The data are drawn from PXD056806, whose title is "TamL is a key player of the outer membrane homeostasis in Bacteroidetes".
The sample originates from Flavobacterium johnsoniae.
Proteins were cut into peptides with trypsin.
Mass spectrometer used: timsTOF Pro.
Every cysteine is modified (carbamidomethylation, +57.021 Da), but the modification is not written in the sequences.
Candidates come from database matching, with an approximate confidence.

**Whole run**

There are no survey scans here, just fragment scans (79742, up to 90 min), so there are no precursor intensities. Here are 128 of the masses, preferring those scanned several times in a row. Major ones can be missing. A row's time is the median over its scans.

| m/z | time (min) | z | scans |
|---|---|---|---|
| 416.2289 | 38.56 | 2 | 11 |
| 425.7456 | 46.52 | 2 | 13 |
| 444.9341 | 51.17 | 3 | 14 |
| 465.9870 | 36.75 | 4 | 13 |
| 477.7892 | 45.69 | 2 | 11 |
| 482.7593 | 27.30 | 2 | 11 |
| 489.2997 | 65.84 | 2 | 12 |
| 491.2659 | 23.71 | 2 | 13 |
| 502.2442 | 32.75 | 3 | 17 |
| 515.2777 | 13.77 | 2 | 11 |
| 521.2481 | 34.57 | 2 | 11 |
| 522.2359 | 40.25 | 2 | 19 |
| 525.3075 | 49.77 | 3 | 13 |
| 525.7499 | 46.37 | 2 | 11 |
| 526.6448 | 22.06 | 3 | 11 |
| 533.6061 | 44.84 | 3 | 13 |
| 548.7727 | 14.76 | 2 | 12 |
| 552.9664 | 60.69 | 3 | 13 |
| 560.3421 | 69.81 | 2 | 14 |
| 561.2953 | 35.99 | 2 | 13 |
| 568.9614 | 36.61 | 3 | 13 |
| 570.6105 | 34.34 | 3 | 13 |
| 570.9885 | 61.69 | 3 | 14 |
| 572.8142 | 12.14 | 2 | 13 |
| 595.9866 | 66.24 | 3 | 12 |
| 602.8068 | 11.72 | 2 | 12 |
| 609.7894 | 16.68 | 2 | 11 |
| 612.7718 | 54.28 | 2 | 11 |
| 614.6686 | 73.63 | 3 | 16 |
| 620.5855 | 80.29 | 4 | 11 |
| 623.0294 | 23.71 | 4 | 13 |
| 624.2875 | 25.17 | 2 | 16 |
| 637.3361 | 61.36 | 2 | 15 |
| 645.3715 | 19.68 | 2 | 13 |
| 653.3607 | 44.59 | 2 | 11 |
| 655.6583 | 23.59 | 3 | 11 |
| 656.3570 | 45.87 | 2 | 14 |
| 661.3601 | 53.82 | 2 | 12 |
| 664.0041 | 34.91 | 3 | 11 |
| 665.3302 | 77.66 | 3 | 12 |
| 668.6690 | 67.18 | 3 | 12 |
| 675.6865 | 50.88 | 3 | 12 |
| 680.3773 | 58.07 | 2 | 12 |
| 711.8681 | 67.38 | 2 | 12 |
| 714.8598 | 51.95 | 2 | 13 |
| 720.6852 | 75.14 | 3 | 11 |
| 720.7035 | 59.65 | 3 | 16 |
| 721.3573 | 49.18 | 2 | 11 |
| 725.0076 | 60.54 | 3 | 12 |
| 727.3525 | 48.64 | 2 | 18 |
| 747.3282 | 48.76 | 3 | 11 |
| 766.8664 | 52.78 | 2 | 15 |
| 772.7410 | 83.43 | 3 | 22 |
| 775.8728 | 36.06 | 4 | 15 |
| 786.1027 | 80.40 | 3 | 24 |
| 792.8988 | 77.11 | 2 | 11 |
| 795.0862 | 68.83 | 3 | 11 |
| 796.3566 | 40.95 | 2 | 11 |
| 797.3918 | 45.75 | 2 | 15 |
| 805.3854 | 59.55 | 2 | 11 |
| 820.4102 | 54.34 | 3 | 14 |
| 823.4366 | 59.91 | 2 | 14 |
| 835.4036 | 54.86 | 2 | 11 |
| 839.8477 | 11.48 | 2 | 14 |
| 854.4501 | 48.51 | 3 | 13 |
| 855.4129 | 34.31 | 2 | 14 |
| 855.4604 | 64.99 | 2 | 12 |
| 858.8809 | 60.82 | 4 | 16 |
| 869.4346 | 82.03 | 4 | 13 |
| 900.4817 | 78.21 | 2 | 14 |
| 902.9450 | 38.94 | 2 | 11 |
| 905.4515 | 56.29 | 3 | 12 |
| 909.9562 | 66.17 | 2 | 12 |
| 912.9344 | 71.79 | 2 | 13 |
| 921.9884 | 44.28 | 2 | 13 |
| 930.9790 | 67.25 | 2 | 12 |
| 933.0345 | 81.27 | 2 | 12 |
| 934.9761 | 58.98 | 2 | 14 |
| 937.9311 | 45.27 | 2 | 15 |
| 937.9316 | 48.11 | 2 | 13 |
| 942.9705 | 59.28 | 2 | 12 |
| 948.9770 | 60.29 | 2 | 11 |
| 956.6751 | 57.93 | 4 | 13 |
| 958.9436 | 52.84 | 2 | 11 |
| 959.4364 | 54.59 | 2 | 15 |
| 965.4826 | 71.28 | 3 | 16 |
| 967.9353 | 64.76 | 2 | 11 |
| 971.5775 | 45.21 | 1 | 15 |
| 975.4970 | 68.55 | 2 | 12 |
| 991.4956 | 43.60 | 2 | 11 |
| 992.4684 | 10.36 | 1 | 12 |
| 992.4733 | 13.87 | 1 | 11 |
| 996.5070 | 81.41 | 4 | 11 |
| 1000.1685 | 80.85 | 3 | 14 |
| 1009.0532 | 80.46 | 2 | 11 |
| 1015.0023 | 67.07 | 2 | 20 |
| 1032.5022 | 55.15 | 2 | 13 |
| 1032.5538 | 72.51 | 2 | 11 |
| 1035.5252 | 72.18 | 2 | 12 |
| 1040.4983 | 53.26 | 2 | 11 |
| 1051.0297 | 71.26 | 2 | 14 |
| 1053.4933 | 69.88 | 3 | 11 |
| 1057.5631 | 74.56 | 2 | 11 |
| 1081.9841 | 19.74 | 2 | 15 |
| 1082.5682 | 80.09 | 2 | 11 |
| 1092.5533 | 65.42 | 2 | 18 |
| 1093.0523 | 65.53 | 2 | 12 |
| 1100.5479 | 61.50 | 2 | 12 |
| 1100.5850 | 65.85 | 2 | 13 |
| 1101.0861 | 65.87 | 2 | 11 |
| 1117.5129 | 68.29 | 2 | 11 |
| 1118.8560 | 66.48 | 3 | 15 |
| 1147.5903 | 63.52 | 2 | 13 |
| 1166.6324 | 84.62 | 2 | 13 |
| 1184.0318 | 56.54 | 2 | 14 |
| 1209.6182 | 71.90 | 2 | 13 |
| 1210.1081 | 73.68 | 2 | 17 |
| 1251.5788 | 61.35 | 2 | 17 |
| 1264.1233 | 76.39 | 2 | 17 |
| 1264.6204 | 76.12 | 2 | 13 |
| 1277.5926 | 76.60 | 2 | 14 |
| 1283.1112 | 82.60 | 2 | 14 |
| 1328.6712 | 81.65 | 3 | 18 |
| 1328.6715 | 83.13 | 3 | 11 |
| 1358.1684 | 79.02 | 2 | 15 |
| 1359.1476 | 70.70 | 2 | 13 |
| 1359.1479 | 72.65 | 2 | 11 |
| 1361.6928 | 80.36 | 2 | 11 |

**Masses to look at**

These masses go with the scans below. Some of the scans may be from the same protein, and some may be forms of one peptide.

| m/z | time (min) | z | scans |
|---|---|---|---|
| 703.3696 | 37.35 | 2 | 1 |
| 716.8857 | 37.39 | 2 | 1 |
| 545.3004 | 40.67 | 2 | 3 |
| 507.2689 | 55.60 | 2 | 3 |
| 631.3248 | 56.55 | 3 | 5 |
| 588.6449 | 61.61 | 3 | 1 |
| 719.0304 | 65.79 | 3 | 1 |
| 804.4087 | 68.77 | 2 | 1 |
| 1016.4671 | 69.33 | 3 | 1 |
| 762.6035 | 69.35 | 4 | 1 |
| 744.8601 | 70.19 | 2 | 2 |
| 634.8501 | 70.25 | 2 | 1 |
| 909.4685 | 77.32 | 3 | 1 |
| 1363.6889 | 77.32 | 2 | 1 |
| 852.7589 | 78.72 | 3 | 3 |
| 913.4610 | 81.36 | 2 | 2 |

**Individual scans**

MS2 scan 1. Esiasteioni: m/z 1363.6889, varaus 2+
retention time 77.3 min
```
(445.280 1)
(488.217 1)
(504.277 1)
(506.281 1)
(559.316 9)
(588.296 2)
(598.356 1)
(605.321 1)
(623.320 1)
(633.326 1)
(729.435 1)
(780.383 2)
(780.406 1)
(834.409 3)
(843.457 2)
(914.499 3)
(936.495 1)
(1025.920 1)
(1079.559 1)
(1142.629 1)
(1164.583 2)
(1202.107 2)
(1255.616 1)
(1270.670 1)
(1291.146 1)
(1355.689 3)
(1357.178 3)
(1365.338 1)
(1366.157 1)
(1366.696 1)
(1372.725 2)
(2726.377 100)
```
Annotation: 445.280 is y4; 559.316 is y5; 729.435 is y7; 843.457 is y8; 914.499 is y9; 1142.629 is y11; 1270.670 is y12; 504.277 is b4; 633.326 is b5; 780.383 is b6; 1355.689 is b11; 834.409 is b7-NH3; 2726.377 is precursor
Best match: LYNLEFAQVNYTQDIANGINLNAK (confidence 90%)

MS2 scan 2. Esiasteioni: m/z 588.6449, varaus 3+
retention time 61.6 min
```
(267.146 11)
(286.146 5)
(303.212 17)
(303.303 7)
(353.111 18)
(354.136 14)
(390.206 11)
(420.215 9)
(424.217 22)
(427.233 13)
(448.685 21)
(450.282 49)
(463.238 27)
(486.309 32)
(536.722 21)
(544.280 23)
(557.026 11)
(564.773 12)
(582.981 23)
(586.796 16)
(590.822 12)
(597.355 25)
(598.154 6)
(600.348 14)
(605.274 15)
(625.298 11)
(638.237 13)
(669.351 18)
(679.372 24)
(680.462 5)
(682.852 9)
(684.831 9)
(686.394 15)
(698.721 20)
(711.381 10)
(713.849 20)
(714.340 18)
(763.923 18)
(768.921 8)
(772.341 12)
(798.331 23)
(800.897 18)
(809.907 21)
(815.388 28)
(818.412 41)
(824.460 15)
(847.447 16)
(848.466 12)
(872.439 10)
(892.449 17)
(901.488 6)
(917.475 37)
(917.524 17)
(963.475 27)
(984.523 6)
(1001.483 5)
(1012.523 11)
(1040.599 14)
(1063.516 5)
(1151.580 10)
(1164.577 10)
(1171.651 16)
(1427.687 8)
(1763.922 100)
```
Annotation: 303.212 is y2; 450.282 is y3; 597.355 is y4; 847.447 is y6; 1063.516 is y8; 1164.577 is y9; 818.412 is y13++; 486.309 is b4; 600.348 is b5; 917.475 is b8; 809.907 is y13-NH3++; 1763.922 is precursor
Best match: KPLFNTTDYSFFKR (confidence 99%)

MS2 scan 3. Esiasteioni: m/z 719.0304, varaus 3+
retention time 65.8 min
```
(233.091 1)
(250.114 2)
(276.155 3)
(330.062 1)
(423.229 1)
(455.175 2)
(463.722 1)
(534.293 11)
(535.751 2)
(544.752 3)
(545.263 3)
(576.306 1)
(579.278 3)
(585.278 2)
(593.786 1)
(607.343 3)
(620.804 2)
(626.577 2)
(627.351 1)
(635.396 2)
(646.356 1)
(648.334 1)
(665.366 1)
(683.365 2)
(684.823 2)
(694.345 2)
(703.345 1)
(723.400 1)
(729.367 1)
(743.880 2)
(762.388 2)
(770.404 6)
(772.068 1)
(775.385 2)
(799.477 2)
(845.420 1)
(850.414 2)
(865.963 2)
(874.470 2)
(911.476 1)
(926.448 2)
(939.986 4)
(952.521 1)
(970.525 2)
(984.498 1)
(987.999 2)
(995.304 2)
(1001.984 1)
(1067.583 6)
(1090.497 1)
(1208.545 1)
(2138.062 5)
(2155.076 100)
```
Annotation: 276.155 is y2; 423.229 is y3; 607.343 is y5; 770.404 is y6; 970.525 is y8; 1067.583 is y9; 534.293 is y9++; 865.963 is y14++; 544.752 is b8++; 952.521 is y8-H2O; 987.999 is y16-NH3++; 535.751 is b8-H2O++; 684.823 is b11-NH3++; 250.114 is a2; 2155.076 is precursor
Best match: YNFKDEKYPTVYLAFEK (confidence 90%)

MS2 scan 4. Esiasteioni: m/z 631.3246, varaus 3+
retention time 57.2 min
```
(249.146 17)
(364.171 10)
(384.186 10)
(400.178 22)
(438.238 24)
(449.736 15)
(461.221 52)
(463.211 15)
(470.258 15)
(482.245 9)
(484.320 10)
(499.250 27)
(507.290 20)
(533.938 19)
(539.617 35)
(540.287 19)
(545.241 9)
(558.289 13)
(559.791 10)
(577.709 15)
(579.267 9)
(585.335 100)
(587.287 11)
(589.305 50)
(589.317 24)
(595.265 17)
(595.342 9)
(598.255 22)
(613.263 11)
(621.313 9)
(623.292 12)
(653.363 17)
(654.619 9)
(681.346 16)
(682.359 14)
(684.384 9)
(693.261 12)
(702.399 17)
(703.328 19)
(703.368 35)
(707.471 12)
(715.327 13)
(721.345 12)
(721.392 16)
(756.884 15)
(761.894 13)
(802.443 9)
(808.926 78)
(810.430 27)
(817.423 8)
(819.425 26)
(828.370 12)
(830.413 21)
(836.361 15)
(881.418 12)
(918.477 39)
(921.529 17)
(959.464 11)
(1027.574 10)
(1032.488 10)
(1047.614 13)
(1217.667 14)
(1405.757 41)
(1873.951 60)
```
Annotation: 364.171 is y3; 461.221 is y4; 589.317 is y5; 702.399 is y6; 817.423 is y7; 918.477 is y8; 559.791 is y10++; 1217.667 is y11; 1405.757 is y13; 703.368 is y13++; 808.926 is y15++; 539.617 is y15+++
Best match: QFPNSTVSITDIKPCGK (confidence 99%)

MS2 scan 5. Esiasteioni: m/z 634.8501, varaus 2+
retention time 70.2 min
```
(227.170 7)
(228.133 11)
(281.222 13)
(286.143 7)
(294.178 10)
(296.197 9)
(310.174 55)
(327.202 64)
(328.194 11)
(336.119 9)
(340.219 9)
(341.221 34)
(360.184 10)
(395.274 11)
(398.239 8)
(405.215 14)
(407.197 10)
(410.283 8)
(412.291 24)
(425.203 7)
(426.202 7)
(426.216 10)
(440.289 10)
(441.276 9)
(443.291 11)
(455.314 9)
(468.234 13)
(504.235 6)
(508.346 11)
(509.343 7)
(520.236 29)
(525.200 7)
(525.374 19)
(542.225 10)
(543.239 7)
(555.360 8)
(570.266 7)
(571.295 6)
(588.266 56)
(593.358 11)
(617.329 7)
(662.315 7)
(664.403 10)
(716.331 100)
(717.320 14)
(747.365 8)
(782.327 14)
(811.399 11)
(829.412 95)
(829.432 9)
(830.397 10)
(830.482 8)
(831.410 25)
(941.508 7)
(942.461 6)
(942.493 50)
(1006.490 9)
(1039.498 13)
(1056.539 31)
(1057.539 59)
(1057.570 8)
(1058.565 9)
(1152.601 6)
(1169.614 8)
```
Annotation: 310.174 is y2; 425.203 is y3; 588.266 is y4; 716.331 is y6; 829.412 is y7; 942.493 is y8; 1056.539 is y9; 1169.614 is y10; 327.202 is b3; 440.289 is b4; 407.197 is y3-H2O; 570.266 is y4-H2O; 811.399 is y7-H2O; 1039.498 is y9-NH3; 1152.601 is y10-NH3; 593.358 is b6-NH3; 664.403 is b7-NH3; 941.508 is b9-H2O; 412.291 is a4; 228.133 is int LN; 341.221 is int LNI; 398.239 is int NILG; 405.215 is int LGAY
Best match: VLNILGAYDYK (confidence 99%)

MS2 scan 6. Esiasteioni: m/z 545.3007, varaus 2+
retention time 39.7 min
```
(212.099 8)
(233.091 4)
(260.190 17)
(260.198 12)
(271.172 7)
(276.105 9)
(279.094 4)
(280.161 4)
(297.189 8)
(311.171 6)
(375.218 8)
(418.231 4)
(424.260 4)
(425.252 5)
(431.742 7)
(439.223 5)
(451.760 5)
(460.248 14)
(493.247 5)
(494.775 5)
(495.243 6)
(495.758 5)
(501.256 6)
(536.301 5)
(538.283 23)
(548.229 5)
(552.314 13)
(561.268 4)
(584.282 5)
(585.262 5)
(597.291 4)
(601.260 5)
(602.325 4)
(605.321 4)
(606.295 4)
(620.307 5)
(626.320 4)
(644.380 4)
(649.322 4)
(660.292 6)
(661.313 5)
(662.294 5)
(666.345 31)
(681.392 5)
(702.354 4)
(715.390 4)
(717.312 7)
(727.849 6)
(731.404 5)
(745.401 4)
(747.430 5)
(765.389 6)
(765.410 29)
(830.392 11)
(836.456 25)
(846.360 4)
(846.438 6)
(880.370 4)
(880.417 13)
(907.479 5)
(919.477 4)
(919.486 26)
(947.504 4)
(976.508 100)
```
Annotation: 260.198 is y2; 375.218 is y3; 538.283 is y4; 666.345 is y5; 765.410 is y6; 836.456 is y7; 919.486 is y8; 460.248 is y8++; 976.508 is y9; 424.260 is b5; 552.314 is b6; 715.390 is b7; 830.392 is b8; 649.322 is y5-NH3; 536.301 is precursor-H2O++; 311.171 is int GT[Dehydrated]AV
Best match: IGT[Dehydrated]AVQYDLK (confidence 90%)

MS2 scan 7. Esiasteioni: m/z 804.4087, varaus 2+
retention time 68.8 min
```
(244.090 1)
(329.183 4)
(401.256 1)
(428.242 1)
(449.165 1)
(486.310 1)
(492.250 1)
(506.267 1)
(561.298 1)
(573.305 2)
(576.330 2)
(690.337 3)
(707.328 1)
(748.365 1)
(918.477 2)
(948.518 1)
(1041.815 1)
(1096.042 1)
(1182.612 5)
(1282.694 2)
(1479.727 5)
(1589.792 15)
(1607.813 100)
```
Annotation: 1479.727 is y12; 486.310 is b4; 1607.813 is precursor
Best match: KPLFNTTDYSFFK (confidence 60%); alternatively something else (confidence 40%)

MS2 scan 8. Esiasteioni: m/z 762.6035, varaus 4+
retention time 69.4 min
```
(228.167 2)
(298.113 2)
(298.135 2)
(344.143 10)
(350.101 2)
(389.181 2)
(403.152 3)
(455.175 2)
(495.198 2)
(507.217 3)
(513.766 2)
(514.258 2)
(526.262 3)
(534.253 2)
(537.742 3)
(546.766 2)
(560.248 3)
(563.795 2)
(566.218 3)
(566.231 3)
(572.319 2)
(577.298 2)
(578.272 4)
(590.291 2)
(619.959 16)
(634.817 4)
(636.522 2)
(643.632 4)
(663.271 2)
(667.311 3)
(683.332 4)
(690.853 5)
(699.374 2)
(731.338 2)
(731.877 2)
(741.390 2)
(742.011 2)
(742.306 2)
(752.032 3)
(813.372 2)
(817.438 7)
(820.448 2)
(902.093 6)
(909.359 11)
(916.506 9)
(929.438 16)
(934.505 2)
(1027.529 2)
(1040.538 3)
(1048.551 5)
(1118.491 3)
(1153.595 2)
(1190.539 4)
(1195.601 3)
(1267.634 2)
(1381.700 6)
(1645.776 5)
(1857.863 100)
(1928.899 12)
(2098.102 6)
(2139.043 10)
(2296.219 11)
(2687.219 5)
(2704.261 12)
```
Annotation: 1027.529 is y8; 514.258 is y8++; 1195.601 is y10; 1645.776 is y14; 1857.863 is y16; 929.438 is y16++; 619.959 is y16+++; 1928.899 is y17; 643.632 is y17+++; 2139.043 is y19; 2704.261 is y24; 902.093 is y24+++; 344.143 is b3; 507.217 is b4; 909.359 is b8; 1190.539 is b11; 683.332 is y12-H2O++; 2687.219 is y24-NH3; 663.271 is b6-H2O
Best match: DDIYSSNNPLAPDDFSTPAFSQHHLMK (confidence 90%)

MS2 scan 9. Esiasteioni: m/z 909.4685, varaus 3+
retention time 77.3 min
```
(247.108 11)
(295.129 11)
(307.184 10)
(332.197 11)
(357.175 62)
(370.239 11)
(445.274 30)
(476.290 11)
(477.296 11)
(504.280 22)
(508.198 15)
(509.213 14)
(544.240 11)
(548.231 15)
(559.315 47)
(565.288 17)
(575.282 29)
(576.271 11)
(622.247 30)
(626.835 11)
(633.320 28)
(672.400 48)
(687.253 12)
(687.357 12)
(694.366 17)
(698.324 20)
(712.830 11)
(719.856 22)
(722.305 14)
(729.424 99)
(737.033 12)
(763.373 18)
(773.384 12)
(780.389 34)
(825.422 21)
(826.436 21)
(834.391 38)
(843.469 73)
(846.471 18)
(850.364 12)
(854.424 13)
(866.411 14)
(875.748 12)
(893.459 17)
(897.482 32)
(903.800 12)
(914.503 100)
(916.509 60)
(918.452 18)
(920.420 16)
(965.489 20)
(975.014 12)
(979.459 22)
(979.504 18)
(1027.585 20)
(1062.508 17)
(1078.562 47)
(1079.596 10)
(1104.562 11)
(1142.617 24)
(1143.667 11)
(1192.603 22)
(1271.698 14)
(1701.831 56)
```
Same neutral mass as scan 1, in a different charge state and at about the same time. The peaks in common include that scan's b5, b6, y4, y5, y7, y8, y9 and y11.
Annotation: 332.197 is y3; 445.274 is y4; 559.315 is y5; 672.400 is y6; 729.424 is y7; 843.469 is y8; 914.503 is y9; 1027.585 is y10; 1142.617 is y11; 504.280 is b4; 633.320 is b5; 780.389 is b6; 979.504 is b8; 1078.562 is b9; 1192.603 is b10; 826.436 is y8-NH3; 897.482 is y9-NH3; 626.835 is y12-H2O++; 965.489 is y18-NH3++; 763.373 is b6-NH3; 834.391 is b7-NH3; 903.800 is precursor-NH3+++; 357.175 is int NLE
Best match: LYNLEFAQVNYTQDIANGINLNAK (confidence 99%)

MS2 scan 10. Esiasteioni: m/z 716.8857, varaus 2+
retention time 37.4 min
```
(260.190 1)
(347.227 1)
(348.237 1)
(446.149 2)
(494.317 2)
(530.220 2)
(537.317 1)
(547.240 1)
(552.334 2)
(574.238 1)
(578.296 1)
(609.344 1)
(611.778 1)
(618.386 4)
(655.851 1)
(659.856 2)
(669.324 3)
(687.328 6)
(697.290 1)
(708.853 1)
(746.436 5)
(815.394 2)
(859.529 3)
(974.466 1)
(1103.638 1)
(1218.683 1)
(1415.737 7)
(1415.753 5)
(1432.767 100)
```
Annotation: 347.227 is y3; 618.386 is y6; 746.436 is y7; 859.529 is y8; 494.317 is y9++; 609.344 is y11++; 659.856 is y12++; 446.149 is b4; 574.238 is b5; 687.328 is b6; 815.394 is b7; 669.324 is b6-H2O; 578.296 is b11-H2O++; 1432.767 is precursor
Best match: NTDDKIQGTLSLK (confidence 99%)

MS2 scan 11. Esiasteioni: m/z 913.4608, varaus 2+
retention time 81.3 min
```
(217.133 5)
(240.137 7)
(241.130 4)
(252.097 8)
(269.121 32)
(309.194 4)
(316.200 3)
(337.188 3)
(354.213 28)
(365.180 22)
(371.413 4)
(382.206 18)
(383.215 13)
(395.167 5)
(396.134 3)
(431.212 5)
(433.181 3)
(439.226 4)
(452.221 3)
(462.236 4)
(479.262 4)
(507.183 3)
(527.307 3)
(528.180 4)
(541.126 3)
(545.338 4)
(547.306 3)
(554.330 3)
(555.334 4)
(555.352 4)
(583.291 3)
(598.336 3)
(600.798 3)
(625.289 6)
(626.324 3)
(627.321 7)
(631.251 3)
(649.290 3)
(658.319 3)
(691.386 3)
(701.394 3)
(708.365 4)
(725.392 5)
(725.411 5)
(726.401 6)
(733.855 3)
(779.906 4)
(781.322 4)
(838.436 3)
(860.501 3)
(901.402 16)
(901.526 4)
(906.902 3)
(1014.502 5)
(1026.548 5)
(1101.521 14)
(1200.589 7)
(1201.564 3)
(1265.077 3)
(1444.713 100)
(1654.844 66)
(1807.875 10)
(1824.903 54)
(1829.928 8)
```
Annotation: 439.226 is y3; 625.289 is y5; 901.402 is y7; 1014.502 is y8; 1101.521 is y9; 1200.589 is y10; 600.798 is y10++; 1444.713 is y12; 1654.844 is y14; 269.121 is b3; 382.206 is b4; 479.262 is b5; 626.324 is b6; 725.392 is b7; 252.097 is b3-NH3; 365.180 is b4-NH3; 462.236 is b5-NH3; 708.365 is b7-NH3; 241.130 is a3; 354.213 is a4; 598.336 is a6; 554.330 is int PLPFV
Best match: GNPLPFVSIFEEGTYR (confidence 99%)

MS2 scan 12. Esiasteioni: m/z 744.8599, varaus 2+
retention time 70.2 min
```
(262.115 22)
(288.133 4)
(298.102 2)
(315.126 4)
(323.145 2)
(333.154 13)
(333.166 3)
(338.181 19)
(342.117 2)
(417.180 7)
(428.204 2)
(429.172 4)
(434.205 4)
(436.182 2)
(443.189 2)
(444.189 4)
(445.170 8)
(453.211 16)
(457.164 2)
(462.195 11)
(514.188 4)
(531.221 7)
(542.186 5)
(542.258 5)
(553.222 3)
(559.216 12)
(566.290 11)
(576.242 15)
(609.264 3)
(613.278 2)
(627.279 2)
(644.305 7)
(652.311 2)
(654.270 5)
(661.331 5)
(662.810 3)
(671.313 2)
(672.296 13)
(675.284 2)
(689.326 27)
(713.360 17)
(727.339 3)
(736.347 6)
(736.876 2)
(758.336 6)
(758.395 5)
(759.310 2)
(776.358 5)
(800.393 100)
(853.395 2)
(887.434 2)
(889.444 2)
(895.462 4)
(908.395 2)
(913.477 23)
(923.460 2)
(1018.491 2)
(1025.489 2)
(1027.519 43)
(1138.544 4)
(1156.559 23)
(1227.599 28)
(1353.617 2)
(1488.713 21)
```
Annotation: 338.181 is y2; 453.211 is y3; 566.290 is y4; 713.360 is y5; 800.393 is y6; 913.477 is y7; 1027.519 is y8; 1156.559 is y9; 1227.599 is y10; 671.313 is y11++; 262.115 is b2; 333.154 is b3; 462.195 is b4; 576.242 is b5; 689.326 is b6; 776.358 is b7; 436.182 is y3-NH3; 895.462 is y7-H2O; 1138.544 is y9-H2O; 662.810 is y11-NH3++; 444.189 is b4-H2O; 445.170 is b4-NH3; 559.216 is b5-NH3; 672.296 is b6-NH3; 758.336 is b7-H2O; 1018.491 is b9-H2O; 434.205 is a4; 661.331 is a6; 736.347 is precursor-NH3++; 1488.713 is precursor; 429.172 is int NAEN
Best match: FNAENISFIDYR (confidence 99%)

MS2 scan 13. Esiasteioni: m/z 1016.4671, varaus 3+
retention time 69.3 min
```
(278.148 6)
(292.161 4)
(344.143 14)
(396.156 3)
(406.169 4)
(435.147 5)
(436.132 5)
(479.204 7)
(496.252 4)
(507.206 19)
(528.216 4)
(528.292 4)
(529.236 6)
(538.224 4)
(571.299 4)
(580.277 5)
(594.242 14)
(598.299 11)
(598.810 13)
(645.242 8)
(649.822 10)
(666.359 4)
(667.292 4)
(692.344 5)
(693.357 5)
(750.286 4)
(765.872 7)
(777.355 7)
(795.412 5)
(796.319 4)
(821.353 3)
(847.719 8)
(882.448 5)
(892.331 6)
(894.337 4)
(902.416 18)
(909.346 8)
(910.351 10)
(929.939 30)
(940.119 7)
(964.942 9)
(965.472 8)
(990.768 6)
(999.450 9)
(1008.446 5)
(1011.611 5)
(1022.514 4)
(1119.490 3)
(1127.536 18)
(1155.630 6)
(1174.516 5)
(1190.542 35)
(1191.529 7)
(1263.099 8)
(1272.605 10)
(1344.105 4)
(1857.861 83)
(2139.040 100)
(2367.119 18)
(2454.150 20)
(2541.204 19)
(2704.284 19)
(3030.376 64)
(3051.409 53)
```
Same neutral mass as scan 8, in a different charge state and at about the same time. Shared peaks include that scan's b3, b4, b8, b11, y16, y19 and y24.
Annotation: 528.292 is y4; 598.299 is y10++; 692.344 is y12++; 765.872 is y13++; 1857.861 is y16; 964.942 is y17++; 2139.040 is y19; 2367.119 is y21; 2454.150 is y22; 2541.204 is y23; 2704.284 is y24; 344.143 is b3; 507.206 is b4; 594.242 is b5; 909.346 is b8; 1119.490 is b10; 1190.542 is b11; 1344.105 is y24-NH3++; 892.331 is b8-NH3
Best match: DDIYSSNNPLAPDDFSTPAFSQHHLMK (confidence 90%)

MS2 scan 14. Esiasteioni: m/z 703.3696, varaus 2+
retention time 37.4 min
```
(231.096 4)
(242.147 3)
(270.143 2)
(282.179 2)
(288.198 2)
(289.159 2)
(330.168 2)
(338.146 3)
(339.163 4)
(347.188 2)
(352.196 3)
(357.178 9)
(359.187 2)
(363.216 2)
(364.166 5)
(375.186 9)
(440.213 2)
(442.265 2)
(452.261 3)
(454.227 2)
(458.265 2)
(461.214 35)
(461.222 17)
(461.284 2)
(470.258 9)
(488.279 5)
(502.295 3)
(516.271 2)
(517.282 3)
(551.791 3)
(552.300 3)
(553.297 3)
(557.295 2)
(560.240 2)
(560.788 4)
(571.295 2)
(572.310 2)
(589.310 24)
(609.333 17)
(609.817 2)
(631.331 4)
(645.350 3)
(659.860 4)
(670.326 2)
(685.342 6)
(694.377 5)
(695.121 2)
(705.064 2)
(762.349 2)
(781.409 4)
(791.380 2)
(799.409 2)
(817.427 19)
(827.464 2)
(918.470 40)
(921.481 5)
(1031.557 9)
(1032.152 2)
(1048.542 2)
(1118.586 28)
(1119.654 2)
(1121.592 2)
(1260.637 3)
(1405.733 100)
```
Compared with scan 4, the neutral mass is about 486.23 Da lighter. Recurring here: that scan's y3, y4 and y8.
Annotation: 364.166 is y3; 461.214 is y4; 918.470 is y8; 1031.557 is y9; 1118.586 is y10; 609.333 is y11++; 659.860 is y12++; 375.186 is b4; 488.279 is b5; 589.310 is b6; 817.427 is b8; 270.143 is b3-H2O; 357.178 is b4-H2O; 470.258 is b5-H2O; 799.409 is b8-H2O; 694.377 is precursor-H2O++; 1405.733 is precursor; 330.168 is int ITD
Best match: STVSITDIKPCGK (confidence 99%)

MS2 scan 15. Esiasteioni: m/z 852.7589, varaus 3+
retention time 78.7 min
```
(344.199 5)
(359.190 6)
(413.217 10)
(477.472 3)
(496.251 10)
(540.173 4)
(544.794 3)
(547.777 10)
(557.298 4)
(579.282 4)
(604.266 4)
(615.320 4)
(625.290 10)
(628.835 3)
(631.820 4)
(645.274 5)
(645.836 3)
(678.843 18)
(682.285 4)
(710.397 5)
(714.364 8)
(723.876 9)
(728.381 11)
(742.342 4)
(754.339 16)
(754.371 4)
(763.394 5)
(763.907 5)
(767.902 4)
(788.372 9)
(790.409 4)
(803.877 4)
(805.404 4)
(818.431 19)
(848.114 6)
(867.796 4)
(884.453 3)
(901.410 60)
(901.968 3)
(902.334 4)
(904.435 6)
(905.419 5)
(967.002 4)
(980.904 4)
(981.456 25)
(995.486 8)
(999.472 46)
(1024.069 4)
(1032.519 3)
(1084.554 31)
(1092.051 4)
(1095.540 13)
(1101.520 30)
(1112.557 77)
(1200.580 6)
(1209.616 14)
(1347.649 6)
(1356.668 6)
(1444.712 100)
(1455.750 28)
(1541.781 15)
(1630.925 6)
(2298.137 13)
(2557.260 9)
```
Compared with scan 11, the neutral mass is about 730.35 Da heavier. Shared peaks include that scan's y5, y7, y9, y10 and y12. Moved by the same mass: that scan's b3 to 999.472 (b10 here), b4 to 1112.557 (b11 here), b5 to 1209.616 (b12 here), b6 to 1356.668 (b13 here), b7 to 1455.750 (b14 here).
Annotation: 496.251 is y4; 625.290 is y5; 754.339 is y6; 901.410 is y7; 1101.520 is y9; 1200.580 is y10; 1347.649 is y11; 1444.712 is y12; 359.190 is b4; 788.372 is b8; 999.472 is b10; 1112.557 is b11; 1209.616 is b12; 1356.668 is b13; 678.843 is b13++; 1455.750 is b14; 728.381 is b14++; 901.968 is b17++; 981.456 is b10-H2O; 1095.540 is b11-NH3; 547.777 is b11-H2O++; 763.394 is b15-NH3++; 344.199 is int PFV
Best match: GTVTDEKGNPLPFVSIFEEGTYR (confidence 95%)

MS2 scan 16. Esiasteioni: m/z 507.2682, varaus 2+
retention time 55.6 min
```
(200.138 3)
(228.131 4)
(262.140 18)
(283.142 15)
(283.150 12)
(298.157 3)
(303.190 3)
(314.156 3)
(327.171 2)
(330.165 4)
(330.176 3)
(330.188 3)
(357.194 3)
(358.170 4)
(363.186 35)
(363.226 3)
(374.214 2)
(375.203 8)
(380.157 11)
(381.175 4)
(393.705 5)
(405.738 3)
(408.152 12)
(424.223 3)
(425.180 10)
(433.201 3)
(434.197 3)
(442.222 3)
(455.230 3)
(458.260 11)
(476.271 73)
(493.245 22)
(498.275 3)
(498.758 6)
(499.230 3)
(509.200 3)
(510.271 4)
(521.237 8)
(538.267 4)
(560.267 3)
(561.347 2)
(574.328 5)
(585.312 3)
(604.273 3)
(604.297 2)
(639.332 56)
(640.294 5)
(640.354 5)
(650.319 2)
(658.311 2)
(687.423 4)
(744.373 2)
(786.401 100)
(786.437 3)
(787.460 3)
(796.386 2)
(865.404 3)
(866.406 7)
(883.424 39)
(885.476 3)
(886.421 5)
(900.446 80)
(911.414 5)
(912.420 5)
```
Annotation: 262.140 is y2; 363.186 is y3; 476.271 is y4; 639.332 is y5; 786.401 is y6; 393.705 is y6++; 900.446 is y7; 228.131 is b2; 375.203 is b3; 538.267 is b4; 458.260 is y4-H2O; 883.424 is y7-NH3; 357.194 is b3-H2O; 358.170 is b3-NH3; 521.237 is b4-NH3; 200.138 is a2; 510.271 is a4; 498.758 is precursor-NH3++; 330.165 is int ITD; 424.223 is int FYI; 425.180 is int NFY
Best match: LNFYITDK (confidence 99%)

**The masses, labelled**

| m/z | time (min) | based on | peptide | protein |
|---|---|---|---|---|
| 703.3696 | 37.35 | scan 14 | STVSITDIKPCGK | Lipid/polyisoprenoid-binding YceI-like domain-containing protein (A0A1M5FVG6) |
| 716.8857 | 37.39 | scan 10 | NTDDKIQGTLSLK | Lipid/polyisoprenoid-binding YceI-like domain-containing protein (A0A1M5FVG6) |
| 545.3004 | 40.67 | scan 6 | IGT[Dehydrated]AVQYDLK | Carboxypeptidase-like regulatory domain-containing protein (A5FNP6) |
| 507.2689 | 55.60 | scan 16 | LNFYITDK | Lipid/polyisoprenoid-binding YceI-like domain-containing protein (A0A1M5FVG6) |
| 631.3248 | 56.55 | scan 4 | QFPNSTVSITDIKPCGK | Lipid/polyisoprenoid-binding YceI-like domain-containing protein (A0A1M5FVG6) |
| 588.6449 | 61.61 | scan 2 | KPLFNTTDYSFFKR | Carboxypeptidase-like regulatory domain-containing protein (A5FNP6) |
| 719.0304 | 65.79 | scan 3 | YNFKDEKYPTVYLAFEK | Carboxypeptidase-like regulatory domain-containing protein (A5FNP6) |
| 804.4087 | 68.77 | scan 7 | KPLFNTTDYSFFK (uncertain) | Carboxypeptidase-like regulatory domain-containing protein (A5FNP6), if the peptide is right |
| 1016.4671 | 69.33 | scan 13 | DDIYSSNNPLAPDDFSTPAFSQHHLMK | Carboxypeptidase-like regulatory domain-containing protein (A5FNP6) |
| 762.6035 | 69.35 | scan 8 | DDIYSSNNPLAPDDFSTPAFSQHHLMK | Carboxypeptidase-like regulatory domain-containing protein (A5FNP6) |
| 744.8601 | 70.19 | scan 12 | FNAENISFIDYR | Carboxypeptidase-like regulatory domain-containing protein (A5FNP6) |
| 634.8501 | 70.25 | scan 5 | VLNILGAYDYK | Carboxypeptidase-like regulatory domain-containing protein (A5FNP6) |
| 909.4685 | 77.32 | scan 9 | LYNLEFAQVNYTQDIANGINLNAK | Carboxypeptidase-like regulatory domain-containing protein (A5FNP6) |
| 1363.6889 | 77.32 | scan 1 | LYNLEFAQVNYTQDIANGINLNAK | Carboxypeptidase-like regulatory domain-containing protein (A5FNP6) |
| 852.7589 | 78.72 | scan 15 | GTVTDEKGNPLPFVSIFEEGTYR | Carboxypeptidase-like regulatory domain-containing protein (A5FNP6) |
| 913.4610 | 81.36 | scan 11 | GNPLPFVSIFEEGTYR | Carboxypeptidase-like regulatory domain-containing protein (A5FNP6) |

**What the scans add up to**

- Scans 1, 2, 3, 5, 6, 8, 9, 11, 12, 13 and 15: 9 peptides of Carboxypeptidase-like regulatory domain-containing protein (Fjoh_0129, A5FNP6). These scans cover residues 22-44, 425-435, 550-573, 580-620, 641-657, 671-680 and 697-708 of its 829 residues. Scan 7 may belong here too.
- Scans 4, 10, 14 and 16: 4 peptides of Lipid/polyisoprenoid-binding YceI-like domain-containing protein (SAMN05444388_101125, A0A1M5FVG6). These scans cover residues 100-116, 122-129 and 140-152 of its 183 residues.